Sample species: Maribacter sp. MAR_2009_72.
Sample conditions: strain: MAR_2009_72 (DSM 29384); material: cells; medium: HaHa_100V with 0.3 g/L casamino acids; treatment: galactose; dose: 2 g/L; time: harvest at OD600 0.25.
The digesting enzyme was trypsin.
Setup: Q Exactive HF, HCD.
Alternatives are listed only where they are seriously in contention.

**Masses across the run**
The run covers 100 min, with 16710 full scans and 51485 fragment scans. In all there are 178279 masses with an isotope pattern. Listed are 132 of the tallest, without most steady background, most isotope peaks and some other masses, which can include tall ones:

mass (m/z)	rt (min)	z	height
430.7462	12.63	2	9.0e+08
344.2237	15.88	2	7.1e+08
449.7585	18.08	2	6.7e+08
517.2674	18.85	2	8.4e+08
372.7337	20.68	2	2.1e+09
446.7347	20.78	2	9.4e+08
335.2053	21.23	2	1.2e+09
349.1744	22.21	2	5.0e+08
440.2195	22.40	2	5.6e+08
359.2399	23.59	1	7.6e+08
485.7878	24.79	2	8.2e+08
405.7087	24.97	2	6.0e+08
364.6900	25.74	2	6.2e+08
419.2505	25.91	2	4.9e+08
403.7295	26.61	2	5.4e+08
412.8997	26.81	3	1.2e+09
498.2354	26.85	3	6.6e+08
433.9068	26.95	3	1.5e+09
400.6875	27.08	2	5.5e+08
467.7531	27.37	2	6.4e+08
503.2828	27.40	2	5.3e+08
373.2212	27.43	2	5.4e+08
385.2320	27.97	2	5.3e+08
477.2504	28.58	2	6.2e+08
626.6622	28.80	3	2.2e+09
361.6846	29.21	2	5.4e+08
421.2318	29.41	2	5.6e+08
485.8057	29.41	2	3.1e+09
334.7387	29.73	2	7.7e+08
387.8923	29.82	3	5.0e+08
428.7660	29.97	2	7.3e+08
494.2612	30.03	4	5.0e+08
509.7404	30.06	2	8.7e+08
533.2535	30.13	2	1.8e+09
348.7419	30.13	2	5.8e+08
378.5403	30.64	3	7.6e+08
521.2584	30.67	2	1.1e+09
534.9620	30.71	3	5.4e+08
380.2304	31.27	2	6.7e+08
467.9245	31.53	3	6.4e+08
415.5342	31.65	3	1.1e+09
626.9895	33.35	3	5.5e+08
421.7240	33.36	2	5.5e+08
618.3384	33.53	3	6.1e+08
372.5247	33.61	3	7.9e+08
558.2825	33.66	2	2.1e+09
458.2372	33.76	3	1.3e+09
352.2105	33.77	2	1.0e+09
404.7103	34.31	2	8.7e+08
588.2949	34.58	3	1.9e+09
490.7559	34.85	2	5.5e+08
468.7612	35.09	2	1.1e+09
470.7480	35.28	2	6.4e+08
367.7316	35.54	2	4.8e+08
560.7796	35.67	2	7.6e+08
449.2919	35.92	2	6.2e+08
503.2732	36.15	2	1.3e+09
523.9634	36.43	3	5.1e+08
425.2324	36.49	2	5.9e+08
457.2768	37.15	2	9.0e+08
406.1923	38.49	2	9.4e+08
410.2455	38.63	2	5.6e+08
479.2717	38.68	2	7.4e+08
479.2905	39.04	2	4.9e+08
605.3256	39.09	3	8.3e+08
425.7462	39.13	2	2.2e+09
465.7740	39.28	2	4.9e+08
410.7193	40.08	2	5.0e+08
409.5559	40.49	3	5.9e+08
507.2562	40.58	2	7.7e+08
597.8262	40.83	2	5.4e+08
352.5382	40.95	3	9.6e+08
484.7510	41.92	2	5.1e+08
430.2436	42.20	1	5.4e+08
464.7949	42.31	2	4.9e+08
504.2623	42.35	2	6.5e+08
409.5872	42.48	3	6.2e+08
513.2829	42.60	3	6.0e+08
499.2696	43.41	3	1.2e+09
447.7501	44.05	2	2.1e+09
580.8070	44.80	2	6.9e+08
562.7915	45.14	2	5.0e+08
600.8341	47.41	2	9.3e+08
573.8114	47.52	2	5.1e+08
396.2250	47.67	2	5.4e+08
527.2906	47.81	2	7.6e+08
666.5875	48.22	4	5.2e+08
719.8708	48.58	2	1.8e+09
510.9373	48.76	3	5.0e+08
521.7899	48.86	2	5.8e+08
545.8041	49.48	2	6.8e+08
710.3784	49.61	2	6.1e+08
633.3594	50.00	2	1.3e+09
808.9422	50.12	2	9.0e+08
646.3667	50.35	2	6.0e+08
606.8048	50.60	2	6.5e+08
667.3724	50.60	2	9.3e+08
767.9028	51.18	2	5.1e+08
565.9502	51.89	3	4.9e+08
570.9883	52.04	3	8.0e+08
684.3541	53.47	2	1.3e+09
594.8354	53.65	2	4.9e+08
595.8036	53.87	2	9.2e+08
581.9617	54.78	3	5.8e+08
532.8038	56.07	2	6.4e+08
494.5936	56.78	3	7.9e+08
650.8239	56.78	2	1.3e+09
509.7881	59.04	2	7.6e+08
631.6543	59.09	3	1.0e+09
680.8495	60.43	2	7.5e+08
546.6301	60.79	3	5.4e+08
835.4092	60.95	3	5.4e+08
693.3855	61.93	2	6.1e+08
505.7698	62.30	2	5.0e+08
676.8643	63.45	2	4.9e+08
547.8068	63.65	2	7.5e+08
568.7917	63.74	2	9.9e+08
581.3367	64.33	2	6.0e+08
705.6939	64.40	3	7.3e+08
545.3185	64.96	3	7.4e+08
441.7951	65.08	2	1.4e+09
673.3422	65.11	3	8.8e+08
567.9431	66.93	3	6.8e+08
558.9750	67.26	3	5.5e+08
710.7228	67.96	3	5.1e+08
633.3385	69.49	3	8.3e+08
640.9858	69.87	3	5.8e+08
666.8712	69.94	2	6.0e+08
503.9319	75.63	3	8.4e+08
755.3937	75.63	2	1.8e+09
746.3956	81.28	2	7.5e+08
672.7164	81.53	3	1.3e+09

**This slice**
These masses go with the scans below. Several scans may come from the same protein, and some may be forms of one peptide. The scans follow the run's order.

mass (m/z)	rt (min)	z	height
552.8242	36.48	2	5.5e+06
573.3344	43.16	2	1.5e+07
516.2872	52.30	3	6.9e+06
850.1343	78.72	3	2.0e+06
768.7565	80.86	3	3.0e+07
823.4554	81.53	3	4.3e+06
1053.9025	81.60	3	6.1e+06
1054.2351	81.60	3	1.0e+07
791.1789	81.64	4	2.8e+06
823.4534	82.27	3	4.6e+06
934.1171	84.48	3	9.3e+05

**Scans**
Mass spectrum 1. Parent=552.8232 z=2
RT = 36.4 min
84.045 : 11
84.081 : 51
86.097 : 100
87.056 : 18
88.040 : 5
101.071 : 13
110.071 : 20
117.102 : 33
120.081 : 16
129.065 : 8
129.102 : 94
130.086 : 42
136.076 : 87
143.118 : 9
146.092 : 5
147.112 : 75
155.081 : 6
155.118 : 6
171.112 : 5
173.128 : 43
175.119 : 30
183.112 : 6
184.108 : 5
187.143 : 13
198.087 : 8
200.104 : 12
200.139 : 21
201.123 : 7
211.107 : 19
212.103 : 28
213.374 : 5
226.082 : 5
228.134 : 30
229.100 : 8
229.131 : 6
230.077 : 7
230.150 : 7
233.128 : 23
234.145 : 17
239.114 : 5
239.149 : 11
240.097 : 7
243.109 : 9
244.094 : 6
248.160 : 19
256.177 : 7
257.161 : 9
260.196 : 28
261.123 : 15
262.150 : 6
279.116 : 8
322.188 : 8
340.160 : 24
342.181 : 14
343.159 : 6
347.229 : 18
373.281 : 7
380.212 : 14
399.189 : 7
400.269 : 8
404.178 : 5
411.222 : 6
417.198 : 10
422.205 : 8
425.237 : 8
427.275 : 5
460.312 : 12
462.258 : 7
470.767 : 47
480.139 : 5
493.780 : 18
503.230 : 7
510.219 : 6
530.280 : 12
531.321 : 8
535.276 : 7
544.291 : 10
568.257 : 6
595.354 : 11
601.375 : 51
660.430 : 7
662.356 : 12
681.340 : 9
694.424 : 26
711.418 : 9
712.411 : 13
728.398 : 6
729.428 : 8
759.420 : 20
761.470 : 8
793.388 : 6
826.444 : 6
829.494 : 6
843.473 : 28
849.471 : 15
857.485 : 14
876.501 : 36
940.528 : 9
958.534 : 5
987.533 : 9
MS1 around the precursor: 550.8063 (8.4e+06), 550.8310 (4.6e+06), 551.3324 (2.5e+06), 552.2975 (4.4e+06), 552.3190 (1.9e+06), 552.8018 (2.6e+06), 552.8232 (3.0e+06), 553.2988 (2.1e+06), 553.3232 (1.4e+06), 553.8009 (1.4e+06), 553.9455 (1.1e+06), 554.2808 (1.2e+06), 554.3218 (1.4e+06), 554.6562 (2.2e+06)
Explained peaks:
147.11 y1 +K
234.15 y2 +S
347.23 y3 +I
460.31 y4 +I
660.43 y6 +SL
761.47 y7 +T
876.50 y8 +D
228.13 b2 +VQ
343.16 b3 +D
129.10 y1-H2O
130.09 y1-NH3
987.53 y9-NH3
493.78 y9-H2O 2+
211.11 b2-NH3
200.14 a2
417.20 internal DTSL
84.05 immonium Q-NH3
84.08 immonium K-NH3
86.10 immonium L/I
88.04 immonium D
101.07 immonium Q
Proposed peptide: VQDTSLIISK selected as M+1 (prob. 0.99)

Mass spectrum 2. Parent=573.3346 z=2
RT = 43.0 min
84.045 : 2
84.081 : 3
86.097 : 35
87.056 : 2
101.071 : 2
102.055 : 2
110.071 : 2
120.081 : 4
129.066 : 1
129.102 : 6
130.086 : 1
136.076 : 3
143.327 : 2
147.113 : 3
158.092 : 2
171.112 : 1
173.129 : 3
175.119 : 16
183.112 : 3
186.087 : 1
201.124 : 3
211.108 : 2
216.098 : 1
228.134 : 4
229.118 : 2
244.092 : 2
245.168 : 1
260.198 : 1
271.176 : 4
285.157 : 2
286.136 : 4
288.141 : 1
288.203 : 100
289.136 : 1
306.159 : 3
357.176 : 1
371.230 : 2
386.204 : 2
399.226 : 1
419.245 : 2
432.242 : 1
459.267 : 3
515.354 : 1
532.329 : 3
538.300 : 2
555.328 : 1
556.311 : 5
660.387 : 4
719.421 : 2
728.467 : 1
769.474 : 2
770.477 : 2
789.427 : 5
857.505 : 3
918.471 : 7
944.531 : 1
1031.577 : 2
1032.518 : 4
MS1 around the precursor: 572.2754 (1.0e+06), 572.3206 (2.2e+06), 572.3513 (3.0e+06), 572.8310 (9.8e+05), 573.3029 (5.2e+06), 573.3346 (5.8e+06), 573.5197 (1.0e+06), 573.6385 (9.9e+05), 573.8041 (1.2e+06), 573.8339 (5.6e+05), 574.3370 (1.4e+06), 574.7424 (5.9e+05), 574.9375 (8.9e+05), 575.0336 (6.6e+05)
Explained peaks:
147.11 y1 +K
260.20 y2 +I
515.35 y5 +AAI
728.47 y7 +NV
857.51 y8 +E
944.53 y9 +S
1031.58 y10 +S
201.12 b2 +IS
129.10 y1-H2O
130.09 y1-NH3
183.11 b2-H2O
173.13 a2
285.16 internal NVA
84.05 immonium E-H2O
84.08 immonium K-NH3
86.10 immonium L/I
87.06 immonium N
102.06 immonium E
Proposed peptide: ISSENVAAIIK selected as M+1 (prob. 0.95)

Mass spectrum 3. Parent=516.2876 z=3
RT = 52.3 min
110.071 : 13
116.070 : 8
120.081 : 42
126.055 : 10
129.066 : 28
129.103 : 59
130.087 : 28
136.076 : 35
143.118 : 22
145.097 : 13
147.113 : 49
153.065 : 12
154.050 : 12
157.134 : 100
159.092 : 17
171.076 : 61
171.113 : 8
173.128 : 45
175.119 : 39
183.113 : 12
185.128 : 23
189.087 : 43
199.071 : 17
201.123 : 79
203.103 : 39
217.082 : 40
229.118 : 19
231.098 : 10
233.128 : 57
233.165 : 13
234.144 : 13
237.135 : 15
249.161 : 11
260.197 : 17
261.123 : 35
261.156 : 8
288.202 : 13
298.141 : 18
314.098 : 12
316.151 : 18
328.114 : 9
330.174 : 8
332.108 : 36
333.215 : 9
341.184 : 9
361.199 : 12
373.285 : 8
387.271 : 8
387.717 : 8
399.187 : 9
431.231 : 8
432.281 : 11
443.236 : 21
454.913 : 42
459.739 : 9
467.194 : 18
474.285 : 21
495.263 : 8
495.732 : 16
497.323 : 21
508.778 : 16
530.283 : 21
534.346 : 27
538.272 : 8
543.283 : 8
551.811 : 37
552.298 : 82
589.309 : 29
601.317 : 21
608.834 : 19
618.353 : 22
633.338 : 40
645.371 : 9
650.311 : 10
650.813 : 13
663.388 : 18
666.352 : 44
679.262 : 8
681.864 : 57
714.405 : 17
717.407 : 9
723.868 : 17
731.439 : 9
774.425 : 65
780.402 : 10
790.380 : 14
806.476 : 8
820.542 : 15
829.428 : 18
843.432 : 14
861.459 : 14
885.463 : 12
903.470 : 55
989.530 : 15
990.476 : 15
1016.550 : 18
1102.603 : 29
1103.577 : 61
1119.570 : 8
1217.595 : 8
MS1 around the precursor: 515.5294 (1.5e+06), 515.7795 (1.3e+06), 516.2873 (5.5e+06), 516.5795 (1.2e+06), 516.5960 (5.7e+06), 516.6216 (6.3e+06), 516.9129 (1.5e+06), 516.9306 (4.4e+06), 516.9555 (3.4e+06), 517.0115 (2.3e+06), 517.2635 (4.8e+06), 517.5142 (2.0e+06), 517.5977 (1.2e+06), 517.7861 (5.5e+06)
Explained peaks:
147.11 y1 +K
260.20 y2 +I
373.29 y3 +I
731.44 y6 +SRD
989.53 y8 +EE
495.26 y8 2+
1102.60 y9 +L
551.81 y9 2+
633.34 y10 2+ +Y
681.86 y11 2+ +P
454.91 y11 3+
185.13 b2 +AI
530.28 b9 2+
129.10 y1-H2O
130.09 y1-NH3
714.41 y6-NH3
157.13 a2
136.08 immonium Y
Proposed peptide: AIPYLEESRDIIK (prob. 0.99)
Likely interfering peptide: TDDISLEGKDIWR/3 at m/z 516.60, with y1 175.12, b2 217.08, b3 332.11, y2 361.20, y3 474.29, y4 589.31, y5 717.41, y6 774.43, y7 903.47, y8 1016.55, y9 1103.58

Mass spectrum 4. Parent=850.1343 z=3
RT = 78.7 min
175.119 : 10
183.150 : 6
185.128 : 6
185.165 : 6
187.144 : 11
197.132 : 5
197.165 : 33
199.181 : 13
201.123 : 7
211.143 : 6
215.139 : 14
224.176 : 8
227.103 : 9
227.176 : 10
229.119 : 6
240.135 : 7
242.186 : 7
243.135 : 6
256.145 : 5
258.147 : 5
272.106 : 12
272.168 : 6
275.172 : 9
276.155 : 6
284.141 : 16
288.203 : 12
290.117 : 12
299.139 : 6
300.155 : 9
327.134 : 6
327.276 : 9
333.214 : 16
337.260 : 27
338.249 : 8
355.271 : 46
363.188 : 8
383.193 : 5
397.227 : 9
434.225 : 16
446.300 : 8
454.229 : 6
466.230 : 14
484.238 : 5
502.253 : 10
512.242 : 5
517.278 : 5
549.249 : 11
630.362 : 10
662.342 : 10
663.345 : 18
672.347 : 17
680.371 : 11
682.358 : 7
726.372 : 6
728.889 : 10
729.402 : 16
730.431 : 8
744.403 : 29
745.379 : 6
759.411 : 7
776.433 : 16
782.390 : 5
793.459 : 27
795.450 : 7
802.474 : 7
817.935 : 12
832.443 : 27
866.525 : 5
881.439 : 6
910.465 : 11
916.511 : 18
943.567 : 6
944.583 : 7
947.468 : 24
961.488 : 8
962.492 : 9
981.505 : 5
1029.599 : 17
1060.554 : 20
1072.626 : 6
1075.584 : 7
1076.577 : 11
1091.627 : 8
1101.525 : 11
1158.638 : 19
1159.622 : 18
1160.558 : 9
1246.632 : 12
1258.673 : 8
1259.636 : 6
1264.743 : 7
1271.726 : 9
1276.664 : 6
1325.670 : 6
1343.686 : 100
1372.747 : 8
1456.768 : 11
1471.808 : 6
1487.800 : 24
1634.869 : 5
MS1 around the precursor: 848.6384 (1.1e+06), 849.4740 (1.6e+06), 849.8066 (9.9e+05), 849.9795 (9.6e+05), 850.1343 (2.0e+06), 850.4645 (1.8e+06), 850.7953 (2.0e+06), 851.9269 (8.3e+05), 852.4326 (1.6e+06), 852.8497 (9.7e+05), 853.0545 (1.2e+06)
Explained peaks: none made
Proposed peptide: unidentified
Several fragments fit a peptide of similar m/z: KLLPWIDGLLDASEK/2 at m/z 849.48, with b2 242.19, y2 276.16, b3 355.27, y3 363.19, y4 434.23, y5 549.25, y8 832.44, y9 947.47, y10 1060.55, y11 1246.63, y12 1343.69, y13 1456.77

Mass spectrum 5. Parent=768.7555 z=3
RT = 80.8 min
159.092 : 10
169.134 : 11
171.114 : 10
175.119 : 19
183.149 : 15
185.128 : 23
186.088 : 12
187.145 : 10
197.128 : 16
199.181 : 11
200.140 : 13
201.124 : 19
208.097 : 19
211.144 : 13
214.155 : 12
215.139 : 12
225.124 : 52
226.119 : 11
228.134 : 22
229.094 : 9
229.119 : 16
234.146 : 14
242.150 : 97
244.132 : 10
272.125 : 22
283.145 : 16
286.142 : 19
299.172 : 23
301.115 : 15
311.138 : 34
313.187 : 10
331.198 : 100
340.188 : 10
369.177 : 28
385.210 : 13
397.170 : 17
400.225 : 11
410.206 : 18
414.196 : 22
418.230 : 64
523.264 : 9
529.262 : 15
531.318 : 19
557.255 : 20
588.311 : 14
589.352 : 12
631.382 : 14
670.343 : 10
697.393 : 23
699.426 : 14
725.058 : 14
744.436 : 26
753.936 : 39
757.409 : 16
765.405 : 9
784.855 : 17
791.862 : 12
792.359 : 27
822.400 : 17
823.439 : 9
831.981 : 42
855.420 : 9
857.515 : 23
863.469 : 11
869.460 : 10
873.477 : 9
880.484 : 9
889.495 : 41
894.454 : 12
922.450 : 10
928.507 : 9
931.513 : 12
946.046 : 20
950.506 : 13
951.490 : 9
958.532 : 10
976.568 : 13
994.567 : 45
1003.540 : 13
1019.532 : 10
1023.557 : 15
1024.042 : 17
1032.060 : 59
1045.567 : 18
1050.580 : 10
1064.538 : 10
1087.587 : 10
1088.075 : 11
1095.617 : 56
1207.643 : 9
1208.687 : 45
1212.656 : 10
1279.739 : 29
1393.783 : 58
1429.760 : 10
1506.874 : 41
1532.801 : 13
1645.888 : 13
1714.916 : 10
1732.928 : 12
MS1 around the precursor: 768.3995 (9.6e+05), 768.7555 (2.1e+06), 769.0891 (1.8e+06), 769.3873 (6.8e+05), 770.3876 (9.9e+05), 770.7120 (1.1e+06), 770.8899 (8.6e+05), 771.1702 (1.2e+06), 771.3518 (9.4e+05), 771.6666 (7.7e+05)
Explained peaks:
234.15 y2 +SK
331.20 y3 +P
418.23 y4 +S
531.32 y5 +L
857.52 y8 +LNV
994.57 y9 +H
1095.62 y10 +T
1279.74 y12 +AL
1393.78 y13 +N
697.39 y13 2+
1506.87 y14 +I
753.94 y14 2+
831.98 y16 2+ +GV
889.50 y17 2+ +D
946.05 y18 2+ +I
1003.54 y19 2+ +D
1032.06 y20 2+ +G
242.15 b2 +LQ
299.17 b3 +G
414.20 b4 +D
313.19 y3-H2O
400.23 y4-H2O
976.57 y9-H2O
880.48 y17-H2O 2+
1023.56 y20-NH3 2+
1087.59 y21-NH3 2+
225.12 b2-NH3
397.17 b4-NH3
894.45 b9-NH3
1429.76 b14-H2O
214.16 a2
185.13 internal AL
186.09 internal QG
187.15 internal LT-CO
197.13 internal LT-H2O
200.14 internal IN-CO
201.12 internal LS
215.14 internal LT
228.13 internal IN
229.12 internal DI
272.13 internal DGV
286.14 internal GDI
301.12 internal QGD
385.21 internal IDGV
Proposed peptide: LQGDIDGVINALTHLNVLSPSK (prob. 0.99)
Source protein: Tetratricopeptide repeat protein (CJ263_06305, A0A223V3F6, Maribacter cobaltidurans)

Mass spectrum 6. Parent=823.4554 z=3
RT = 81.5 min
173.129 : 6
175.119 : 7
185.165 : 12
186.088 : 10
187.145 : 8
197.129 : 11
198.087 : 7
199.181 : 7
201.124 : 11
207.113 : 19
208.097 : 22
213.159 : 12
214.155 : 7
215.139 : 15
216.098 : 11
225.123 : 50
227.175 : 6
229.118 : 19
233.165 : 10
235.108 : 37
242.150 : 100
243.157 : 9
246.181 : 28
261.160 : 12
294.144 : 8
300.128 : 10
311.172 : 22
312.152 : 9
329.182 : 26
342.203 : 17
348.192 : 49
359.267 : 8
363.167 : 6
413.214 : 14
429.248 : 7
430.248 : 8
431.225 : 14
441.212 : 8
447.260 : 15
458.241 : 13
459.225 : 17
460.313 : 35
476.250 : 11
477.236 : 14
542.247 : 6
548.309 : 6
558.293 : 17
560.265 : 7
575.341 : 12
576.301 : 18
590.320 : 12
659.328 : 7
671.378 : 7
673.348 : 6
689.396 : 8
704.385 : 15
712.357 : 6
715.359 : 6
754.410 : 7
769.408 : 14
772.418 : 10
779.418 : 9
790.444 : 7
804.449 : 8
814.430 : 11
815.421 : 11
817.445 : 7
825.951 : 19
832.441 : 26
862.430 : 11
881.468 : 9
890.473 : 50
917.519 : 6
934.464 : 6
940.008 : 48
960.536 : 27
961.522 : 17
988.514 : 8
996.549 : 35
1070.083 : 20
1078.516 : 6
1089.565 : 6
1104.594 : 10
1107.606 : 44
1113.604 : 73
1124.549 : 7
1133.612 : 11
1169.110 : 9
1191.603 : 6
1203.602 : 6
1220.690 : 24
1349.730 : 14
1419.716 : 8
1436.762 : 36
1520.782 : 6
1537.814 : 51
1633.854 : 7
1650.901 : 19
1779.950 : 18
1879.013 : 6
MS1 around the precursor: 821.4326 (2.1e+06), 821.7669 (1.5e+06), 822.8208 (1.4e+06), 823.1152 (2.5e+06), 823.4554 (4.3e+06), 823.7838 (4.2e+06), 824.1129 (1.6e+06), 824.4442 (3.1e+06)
Explained peaks:
246.18 y2 +VK
359.27 y3 +L
460.31 y4 +T
575.34 y5 +D
704.39 y6 +E
832.44 y7 +Q
960.54 y8 +K
1107.61 y9 +F
1220.69 y10 +I
1349.73 y11 +E
1436.76 y12 +S
1537.81 y13 +T
769.41 y13 2+
1650.90 y14 +I
825.95 y14 2+
1779.95 y15 +E
890.47 y15 2+
1879.01 y16 +V
940.01 y16 2+
996.55 y17 2+ +L
1070.08 y18 2+ +F
1113.60 y19 2+ +S
242.15 b2 +LQ
329.18 b3 +S
476.25 b4 +F
817.45 b7 +LVE
814.43 y7-H2O
815.42 y7-NH3
1520.78 y13-NH3
881.47 y15-H2O 2+
1104.59 y19-H2O 2+
1169.11 y20-NH3 2+
225.12 b2-NH3
311.17 b3-H2O
312.15 b3-NH3
458.24 b4-H2O
459.23 b4-NH3
671.38 b6-NH3
214.16 a2
185.17 internal LV-CO
187.15 internal IT-CO
197.13 internal IT-H2O
198.09 internal QS-H2O
201.12 internal VE-CO
207.11 internal SF-CO
213.16 internal LV
215.14 internal IT
216.10 internal QS
229.12 internal VE
233.17 internal FL-CO
235.11 internal SF
261.16 internal FL
342.20 internal LVE
348.19 internal SFL
363.17 internal QSF
447.26 internal SFLV
477.24 internal SEIF
Proposed peptide: LQSFLVEITSEIFKQEDTLVK selected as M+1 (prob. 0.99)

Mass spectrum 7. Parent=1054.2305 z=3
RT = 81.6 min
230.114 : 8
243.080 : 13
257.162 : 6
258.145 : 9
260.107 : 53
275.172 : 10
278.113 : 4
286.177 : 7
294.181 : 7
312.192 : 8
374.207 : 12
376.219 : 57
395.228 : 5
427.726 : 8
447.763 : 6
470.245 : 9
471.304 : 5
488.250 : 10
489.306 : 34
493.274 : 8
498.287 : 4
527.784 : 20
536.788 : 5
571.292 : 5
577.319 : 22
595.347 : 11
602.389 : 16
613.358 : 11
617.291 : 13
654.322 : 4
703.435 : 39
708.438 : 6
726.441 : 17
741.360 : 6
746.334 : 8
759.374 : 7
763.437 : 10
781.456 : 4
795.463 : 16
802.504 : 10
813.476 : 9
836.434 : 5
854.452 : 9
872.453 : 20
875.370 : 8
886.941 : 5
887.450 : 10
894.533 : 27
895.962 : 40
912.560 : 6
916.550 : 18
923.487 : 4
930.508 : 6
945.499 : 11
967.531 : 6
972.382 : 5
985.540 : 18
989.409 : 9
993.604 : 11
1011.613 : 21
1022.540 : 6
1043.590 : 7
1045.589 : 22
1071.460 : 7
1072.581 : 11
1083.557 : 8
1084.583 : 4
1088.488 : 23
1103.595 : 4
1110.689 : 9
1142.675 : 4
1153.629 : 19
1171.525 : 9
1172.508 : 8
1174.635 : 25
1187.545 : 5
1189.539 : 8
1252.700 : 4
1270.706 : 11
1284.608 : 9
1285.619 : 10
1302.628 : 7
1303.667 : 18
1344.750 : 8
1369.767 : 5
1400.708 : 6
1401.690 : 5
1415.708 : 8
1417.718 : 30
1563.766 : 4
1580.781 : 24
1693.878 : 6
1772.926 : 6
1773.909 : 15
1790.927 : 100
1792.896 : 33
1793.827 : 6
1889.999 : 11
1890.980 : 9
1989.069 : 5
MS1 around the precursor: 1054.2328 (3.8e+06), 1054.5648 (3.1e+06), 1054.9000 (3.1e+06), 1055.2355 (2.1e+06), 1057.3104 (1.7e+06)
Explained peaks:
275.17 y2 +QK
376.22 y3 +T
489.31 y4 +L
602.39 y5 +L
703.44 y6 +T
802.50 y7 +V
916.55 y8 +N
1045.59 y9 +E
1174.64 y10 +E
1303.67 y11 +E
1417.72 y12 +N
1580.78 y13 +Y
1693.88 y14 +L
1790.93 y15 +P
895.96 y15 2+
1890.00 y16 +V
945.50 y16 2+
1989.07 y17 +V
260.11 b2 +MQ
470.25 b4 +PI
571.29 b5 +T
759.37 b7 +TS
872.45 b8 +L
985.54 b9 +L
1072.58 b10 +S
1270.71 b12 +VV
1369.77 b13 +V
257.16 y2-H2O
258.15 y2-NH3
1400.71 y12-NH3
1563.77 y13-NH3
1772.93 y15-H2O
1773.91 y15-NH3
887.45 y15-NH3 2+
243.08 b2-NH3
654.32 b6-H2O
741.36 b7-H2O
854.45 b8-H2O
967.53 b9-H2O
1153.63 b11-H2O
1252.70 b12-H2O
230.11 internal TQ
278.11 internal YN
286.18 internal SVV
294.18 internal PIT-H2O
312.19 internal PIT
374.21 internal PLY
488.25 internal PLYN
613.36 internal PITTSL
617.29 internal PLYNE
746.33 internal PLYNEE
Proposed peptide: MQPITTSLLSVVVPLYNEEENVTLLTQK selected as M+1 (prob. 0.99)

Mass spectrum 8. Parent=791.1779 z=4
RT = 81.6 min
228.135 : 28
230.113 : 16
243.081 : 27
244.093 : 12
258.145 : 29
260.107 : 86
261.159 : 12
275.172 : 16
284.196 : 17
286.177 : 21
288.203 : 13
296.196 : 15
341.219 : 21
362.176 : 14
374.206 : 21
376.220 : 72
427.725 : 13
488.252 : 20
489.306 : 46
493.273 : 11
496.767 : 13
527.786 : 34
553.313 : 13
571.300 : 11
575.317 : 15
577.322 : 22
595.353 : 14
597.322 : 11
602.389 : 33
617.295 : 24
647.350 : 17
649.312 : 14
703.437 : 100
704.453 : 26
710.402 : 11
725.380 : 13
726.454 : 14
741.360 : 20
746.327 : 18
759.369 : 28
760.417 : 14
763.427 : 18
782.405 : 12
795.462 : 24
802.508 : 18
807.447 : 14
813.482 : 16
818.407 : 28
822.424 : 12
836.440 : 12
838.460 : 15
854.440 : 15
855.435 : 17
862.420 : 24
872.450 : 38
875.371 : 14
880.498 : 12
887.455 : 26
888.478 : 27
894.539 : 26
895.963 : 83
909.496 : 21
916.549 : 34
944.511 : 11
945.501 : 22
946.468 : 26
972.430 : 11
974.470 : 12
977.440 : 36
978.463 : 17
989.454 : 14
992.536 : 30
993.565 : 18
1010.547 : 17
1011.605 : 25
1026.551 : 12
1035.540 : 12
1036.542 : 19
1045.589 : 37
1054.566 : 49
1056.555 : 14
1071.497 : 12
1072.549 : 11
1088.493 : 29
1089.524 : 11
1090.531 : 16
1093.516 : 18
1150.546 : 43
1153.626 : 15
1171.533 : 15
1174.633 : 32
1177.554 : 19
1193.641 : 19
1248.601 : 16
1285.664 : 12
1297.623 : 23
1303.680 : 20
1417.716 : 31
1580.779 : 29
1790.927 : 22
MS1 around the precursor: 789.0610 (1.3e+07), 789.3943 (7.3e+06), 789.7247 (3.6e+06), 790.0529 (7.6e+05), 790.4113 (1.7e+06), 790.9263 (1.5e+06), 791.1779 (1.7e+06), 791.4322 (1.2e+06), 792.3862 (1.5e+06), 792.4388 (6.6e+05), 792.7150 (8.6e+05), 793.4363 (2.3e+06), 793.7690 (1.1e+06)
Explained peaks:
275.17 y2 +QK
376.22 y3 +T
489.31 y4 +L
602.39 y5 +L
703.44 y6 +T
802.51 y7 +V
916.55 y8 +N
1045.59 y9 +E
1174.63 y10 +E
1303.68 y11 +E
1417.72 y12 +N
1580.78 y13 +Y
1790.93 y15 +PL
895.96 y15 2+
945.50 y16 2+ +V
260.11 b2 +MQ
571.30 b5 +PIT
759.37 b7 +TS
872.45 b8 +L
258.15 y2-NH3
1285.66 y11-H2O
887.46 y15-NH3 2+
243.08 b2-NH3
741.36 b7-H2O
854.44 b8-H2O
855.44 b8-NH3
1054.57 b10-H2O
1153.63 b11-H2O
230.11 internal TQ
244.09 internal NE
286.18 internal SVV
296.20 internal VVP
374.21 internal PLY
488.25 internal PLYN
617.30 internal PLYNE
Proposed peptide: MQPITTSLLSVVVPLYNEEENVTLLTQK selected as M+2 (prob. 0.99)

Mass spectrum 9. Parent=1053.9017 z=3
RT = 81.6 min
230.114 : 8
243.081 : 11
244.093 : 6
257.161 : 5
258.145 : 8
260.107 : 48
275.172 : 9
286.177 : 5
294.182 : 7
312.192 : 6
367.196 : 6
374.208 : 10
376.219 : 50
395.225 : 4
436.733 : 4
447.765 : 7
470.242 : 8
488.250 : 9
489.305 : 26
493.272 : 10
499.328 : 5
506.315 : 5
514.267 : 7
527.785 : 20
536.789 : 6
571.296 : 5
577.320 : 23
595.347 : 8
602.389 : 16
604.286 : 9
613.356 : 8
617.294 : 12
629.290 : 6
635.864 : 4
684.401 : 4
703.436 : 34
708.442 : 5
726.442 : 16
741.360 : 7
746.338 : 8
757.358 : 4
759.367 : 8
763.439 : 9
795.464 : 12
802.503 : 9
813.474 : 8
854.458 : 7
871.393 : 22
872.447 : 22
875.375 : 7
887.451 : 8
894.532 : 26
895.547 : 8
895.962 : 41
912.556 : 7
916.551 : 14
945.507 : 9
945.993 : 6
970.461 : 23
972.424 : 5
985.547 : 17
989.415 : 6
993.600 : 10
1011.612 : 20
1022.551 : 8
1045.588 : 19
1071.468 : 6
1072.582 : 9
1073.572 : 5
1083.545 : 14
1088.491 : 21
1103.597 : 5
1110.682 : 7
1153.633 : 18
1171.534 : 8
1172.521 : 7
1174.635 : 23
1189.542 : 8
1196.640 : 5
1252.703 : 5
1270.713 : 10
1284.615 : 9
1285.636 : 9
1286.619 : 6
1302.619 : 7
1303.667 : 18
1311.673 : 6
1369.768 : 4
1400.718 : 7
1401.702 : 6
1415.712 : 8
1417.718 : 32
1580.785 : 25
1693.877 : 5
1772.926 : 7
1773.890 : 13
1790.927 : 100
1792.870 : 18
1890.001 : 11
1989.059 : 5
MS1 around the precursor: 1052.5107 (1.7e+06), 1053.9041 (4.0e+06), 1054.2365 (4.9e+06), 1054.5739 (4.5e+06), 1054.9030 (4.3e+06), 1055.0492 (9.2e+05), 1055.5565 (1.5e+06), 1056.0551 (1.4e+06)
Explained peaks:
275.17 y2 +QK
376.22 y3 +T
489.31 y4 +L
602.39 y5 +L
703.44 y6 +T
802.50 y7 +V
916.55 y8 +N
1045.59 y9 +E
1174.64 y10 +E
1303.67 y11 +E
1417.72 y12 +N
1580.79 y13 +Y
1693.88 y14 +L
1790.93 y15 +P
895.96 y15 2+
1890.00 y16 +V
945.51 y16 2+
1989.06 y17 +V
260.11 b2 +MQ
470.24 b4 +PI
571.30 b5 +T
759.37 b7 +TS
872.45 b8 +L
985.55 b9 +L
1072.58 b10 +S
1270.71 b12 +VV
1369.77 b13 +V
257.16 y2-H2O
258.15 y2-NH3
1400.72 y12-NH3
1772.93 y15-H2O
1773.89 y15-NH3
887.45 y15-NH3 2+
243.08 b2-NH3
741.36 b7-H2O
854.46 b8-H2O
1153.63 b11-H2O
1252.70 b12-H2O
230.11 internal TQ
244.09 internal NE
286.18 internal SVV
294.18 internal PIT-H2O
312.19 internal PIT
374.21 internal PLY
488.25 internal PLYN
613.36 internal PITTSL
617.29 internal PLYNE
746.34 internal PLYNEE
Proposed peptide: MQPITTSLLSVVVPLYNEEENVTLLTQK (prob. 0.99)

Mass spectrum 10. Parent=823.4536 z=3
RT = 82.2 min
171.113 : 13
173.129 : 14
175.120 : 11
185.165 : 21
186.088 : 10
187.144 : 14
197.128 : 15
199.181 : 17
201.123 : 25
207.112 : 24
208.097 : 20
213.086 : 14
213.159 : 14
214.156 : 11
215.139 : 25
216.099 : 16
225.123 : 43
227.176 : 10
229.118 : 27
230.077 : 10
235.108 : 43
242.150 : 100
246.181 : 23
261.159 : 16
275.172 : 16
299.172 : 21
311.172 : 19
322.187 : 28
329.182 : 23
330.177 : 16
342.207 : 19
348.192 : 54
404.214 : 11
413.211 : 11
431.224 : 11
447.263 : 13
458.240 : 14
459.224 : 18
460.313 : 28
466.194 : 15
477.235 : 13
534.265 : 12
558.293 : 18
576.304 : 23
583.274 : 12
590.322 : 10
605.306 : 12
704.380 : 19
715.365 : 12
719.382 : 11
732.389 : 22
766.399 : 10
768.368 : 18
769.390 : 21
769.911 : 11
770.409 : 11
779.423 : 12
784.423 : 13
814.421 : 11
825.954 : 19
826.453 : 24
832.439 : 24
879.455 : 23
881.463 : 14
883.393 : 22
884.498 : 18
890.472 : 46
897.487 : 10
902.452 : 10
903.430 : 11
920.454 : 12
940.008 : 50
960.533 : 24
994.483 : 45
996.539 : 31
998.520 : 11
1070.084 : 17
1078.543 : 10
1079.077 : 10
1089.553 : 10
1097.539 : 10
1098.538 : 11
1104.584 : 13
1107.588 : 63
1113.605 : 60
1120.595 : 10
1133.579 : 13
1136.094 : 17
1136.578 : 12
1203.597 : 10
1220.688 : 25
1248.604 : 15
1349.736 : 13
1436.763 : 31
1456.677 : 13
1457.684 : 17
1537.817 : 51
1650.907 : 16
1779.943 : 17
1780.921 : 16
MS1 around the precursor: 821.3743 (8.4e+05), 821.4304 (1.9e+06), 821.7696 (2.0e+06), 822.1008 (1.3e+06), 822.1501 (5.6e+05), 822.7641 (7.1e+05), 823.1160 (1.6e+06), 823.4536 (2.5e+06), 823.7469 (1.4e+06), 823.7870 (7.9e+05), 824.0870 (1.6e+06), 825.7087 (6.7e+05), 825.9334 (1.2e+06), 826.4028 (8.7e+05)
Explained peaks:
246.18 y2 +VK
460.31 y4 +TL
704.38 y6 +ED
832.44 y7 +Q
960.53 y8 +K
1220.69 y10 +IF
1349.74 y11 +E
1436.76 y12 +S
1537.82 y13 +T
1650.91 y14 +I
825.95 y14 2+
1779.94 y15 +E
890.47 y15 2+
940.01 y16 2+ +V
996.54 y17 2+ +L
1070.08 y18 2+ +F
1113.61 y19 2+ +S
242.15 b2 +LQ
329.18 b3 +S
814.42 y7-H2O
881.46 y15-H2O 2+
1104.58 y19-H2O 2+
225.12 b2-NH3
311.17 b3-H2O
458.24 b4-H2O
459.22 b4-NH3
214.16 a2
185.17 internal LV-CO
187.14 internal IT-CO
197.13 internal IT-H2O
201.12 internal VE-CO
207.11 internal SF-CO
213.16 internal LV
215.14 internal IT
216.10 internal QS
229.12 internal VE
235.11 internal SF
261.16 internal FL
348.19 internal SFL
447.26 internal SFLV
477.24 internal SEIF
826.45 y14 2+ M+1
Proposed peptide: LQSFLVEITSEIFKQEDTLVK selected as M+1 (prob. 0.99)

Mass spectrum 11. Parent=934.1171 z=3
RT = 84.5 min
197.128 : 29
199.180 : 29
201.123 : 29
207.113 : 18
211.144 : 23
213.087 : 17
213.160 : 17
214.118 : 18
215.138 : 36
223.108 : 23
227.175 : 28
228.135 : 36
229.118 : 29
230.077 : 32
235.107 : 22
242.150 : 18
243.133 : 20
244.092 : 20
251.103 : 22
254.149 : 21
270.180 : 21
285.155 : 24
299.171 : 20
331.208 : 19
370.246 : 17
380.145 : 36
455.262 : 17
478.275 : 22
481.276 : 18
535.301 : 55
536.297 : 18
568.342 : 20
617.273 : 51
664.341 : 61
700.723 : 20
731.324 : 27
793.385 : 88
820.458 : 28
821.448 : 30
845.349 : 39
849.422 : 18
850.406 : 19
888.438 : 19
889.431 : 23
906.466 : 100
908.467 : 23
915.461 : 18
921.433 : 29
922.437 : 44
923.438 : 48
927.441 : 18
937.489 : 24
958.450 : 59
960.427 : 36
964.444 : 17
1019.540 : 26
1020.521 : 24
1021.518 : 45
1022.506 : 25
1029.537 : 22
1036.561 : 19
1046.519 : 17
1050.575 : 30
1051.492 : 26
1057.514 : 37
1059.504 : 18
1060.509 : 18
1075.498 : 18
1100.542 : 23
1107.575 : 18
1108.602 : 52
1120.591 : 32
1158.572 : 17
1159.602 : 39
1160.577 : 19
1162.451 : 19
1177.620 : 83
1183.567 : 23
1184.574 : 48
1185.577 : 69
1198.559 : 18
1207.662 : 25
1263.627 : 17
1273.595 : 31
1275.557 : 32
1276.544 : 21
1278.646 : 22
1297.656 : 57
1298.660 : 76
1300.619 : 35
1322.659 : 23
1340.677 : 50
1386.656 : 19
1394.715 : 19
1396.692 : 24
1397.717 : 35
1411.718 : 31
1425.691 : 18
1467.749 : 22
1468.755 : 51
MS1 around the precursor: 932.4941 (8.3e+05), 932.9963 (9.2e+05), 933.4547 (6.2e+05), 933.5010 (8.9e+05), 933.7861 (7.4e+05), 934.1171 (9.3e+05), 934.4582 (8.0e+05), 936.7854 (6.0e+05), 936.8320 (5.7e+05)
Explained peaks:
331.21 y3 +GVR
478.28 y4 +F
535.30 y5 +G
664.34 y6 +E
793.39 y7 +E
906.47 y8 +L
1019.54 y9 +L
1120.59 y10 +T
1177.62 y11 +G
1340.68 y12 +Y
1411.72 y13 +A
1021.52 y19 2+
230.08 b2 +ND
1162.45 b10
889.43 y8-NH3
1159.60 y11-H2O
1160.58 y11-NH3
1322.66 y12-H2O
1394.72 y13-NH3
Proposed peptide: NDNLDWAM[Oxidation]GELLAYGTLLEEGFGVR selected as M+1 (prob. 0.98)

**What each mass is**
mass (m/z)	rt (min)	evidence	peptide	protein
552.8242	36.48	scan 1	VQDTSLIISK selected as M+1	-
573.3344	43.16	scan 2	ISSENVAAIIK selected as M+1	-
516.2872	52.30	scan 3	AIPYLEESRDIIK	-
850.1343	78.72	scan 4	unlabelled	-
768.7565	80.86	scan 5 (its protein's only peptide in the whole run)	LQGDIDGVINALTHLNVLSPSK	Tetratricopeptide repeat protein (A0A223V3F6) (rests on one peptide)
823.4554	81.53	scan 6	LQSFLVEITSEIFKQEDTLVK selected as M+1	-
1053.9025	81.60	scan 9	MQPITTSLLSVVVPLYNEEENVTLLTQK	-
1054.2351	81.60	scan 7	MQPITTSLLSVVVPLYNEEENVTLLTQK selected as M+1	-
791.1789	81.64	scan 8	MQPITTSLLSVVVPLYNEEENVTLLTQK selected as M+2	-
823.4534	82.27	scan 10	LQSFLVEITSEIFKQEDTLVK selected as M+1	-
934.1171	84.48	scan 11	NDNLDWAM[Oxidation]GELLAYGTLLEEGFGVR selected as M+1	-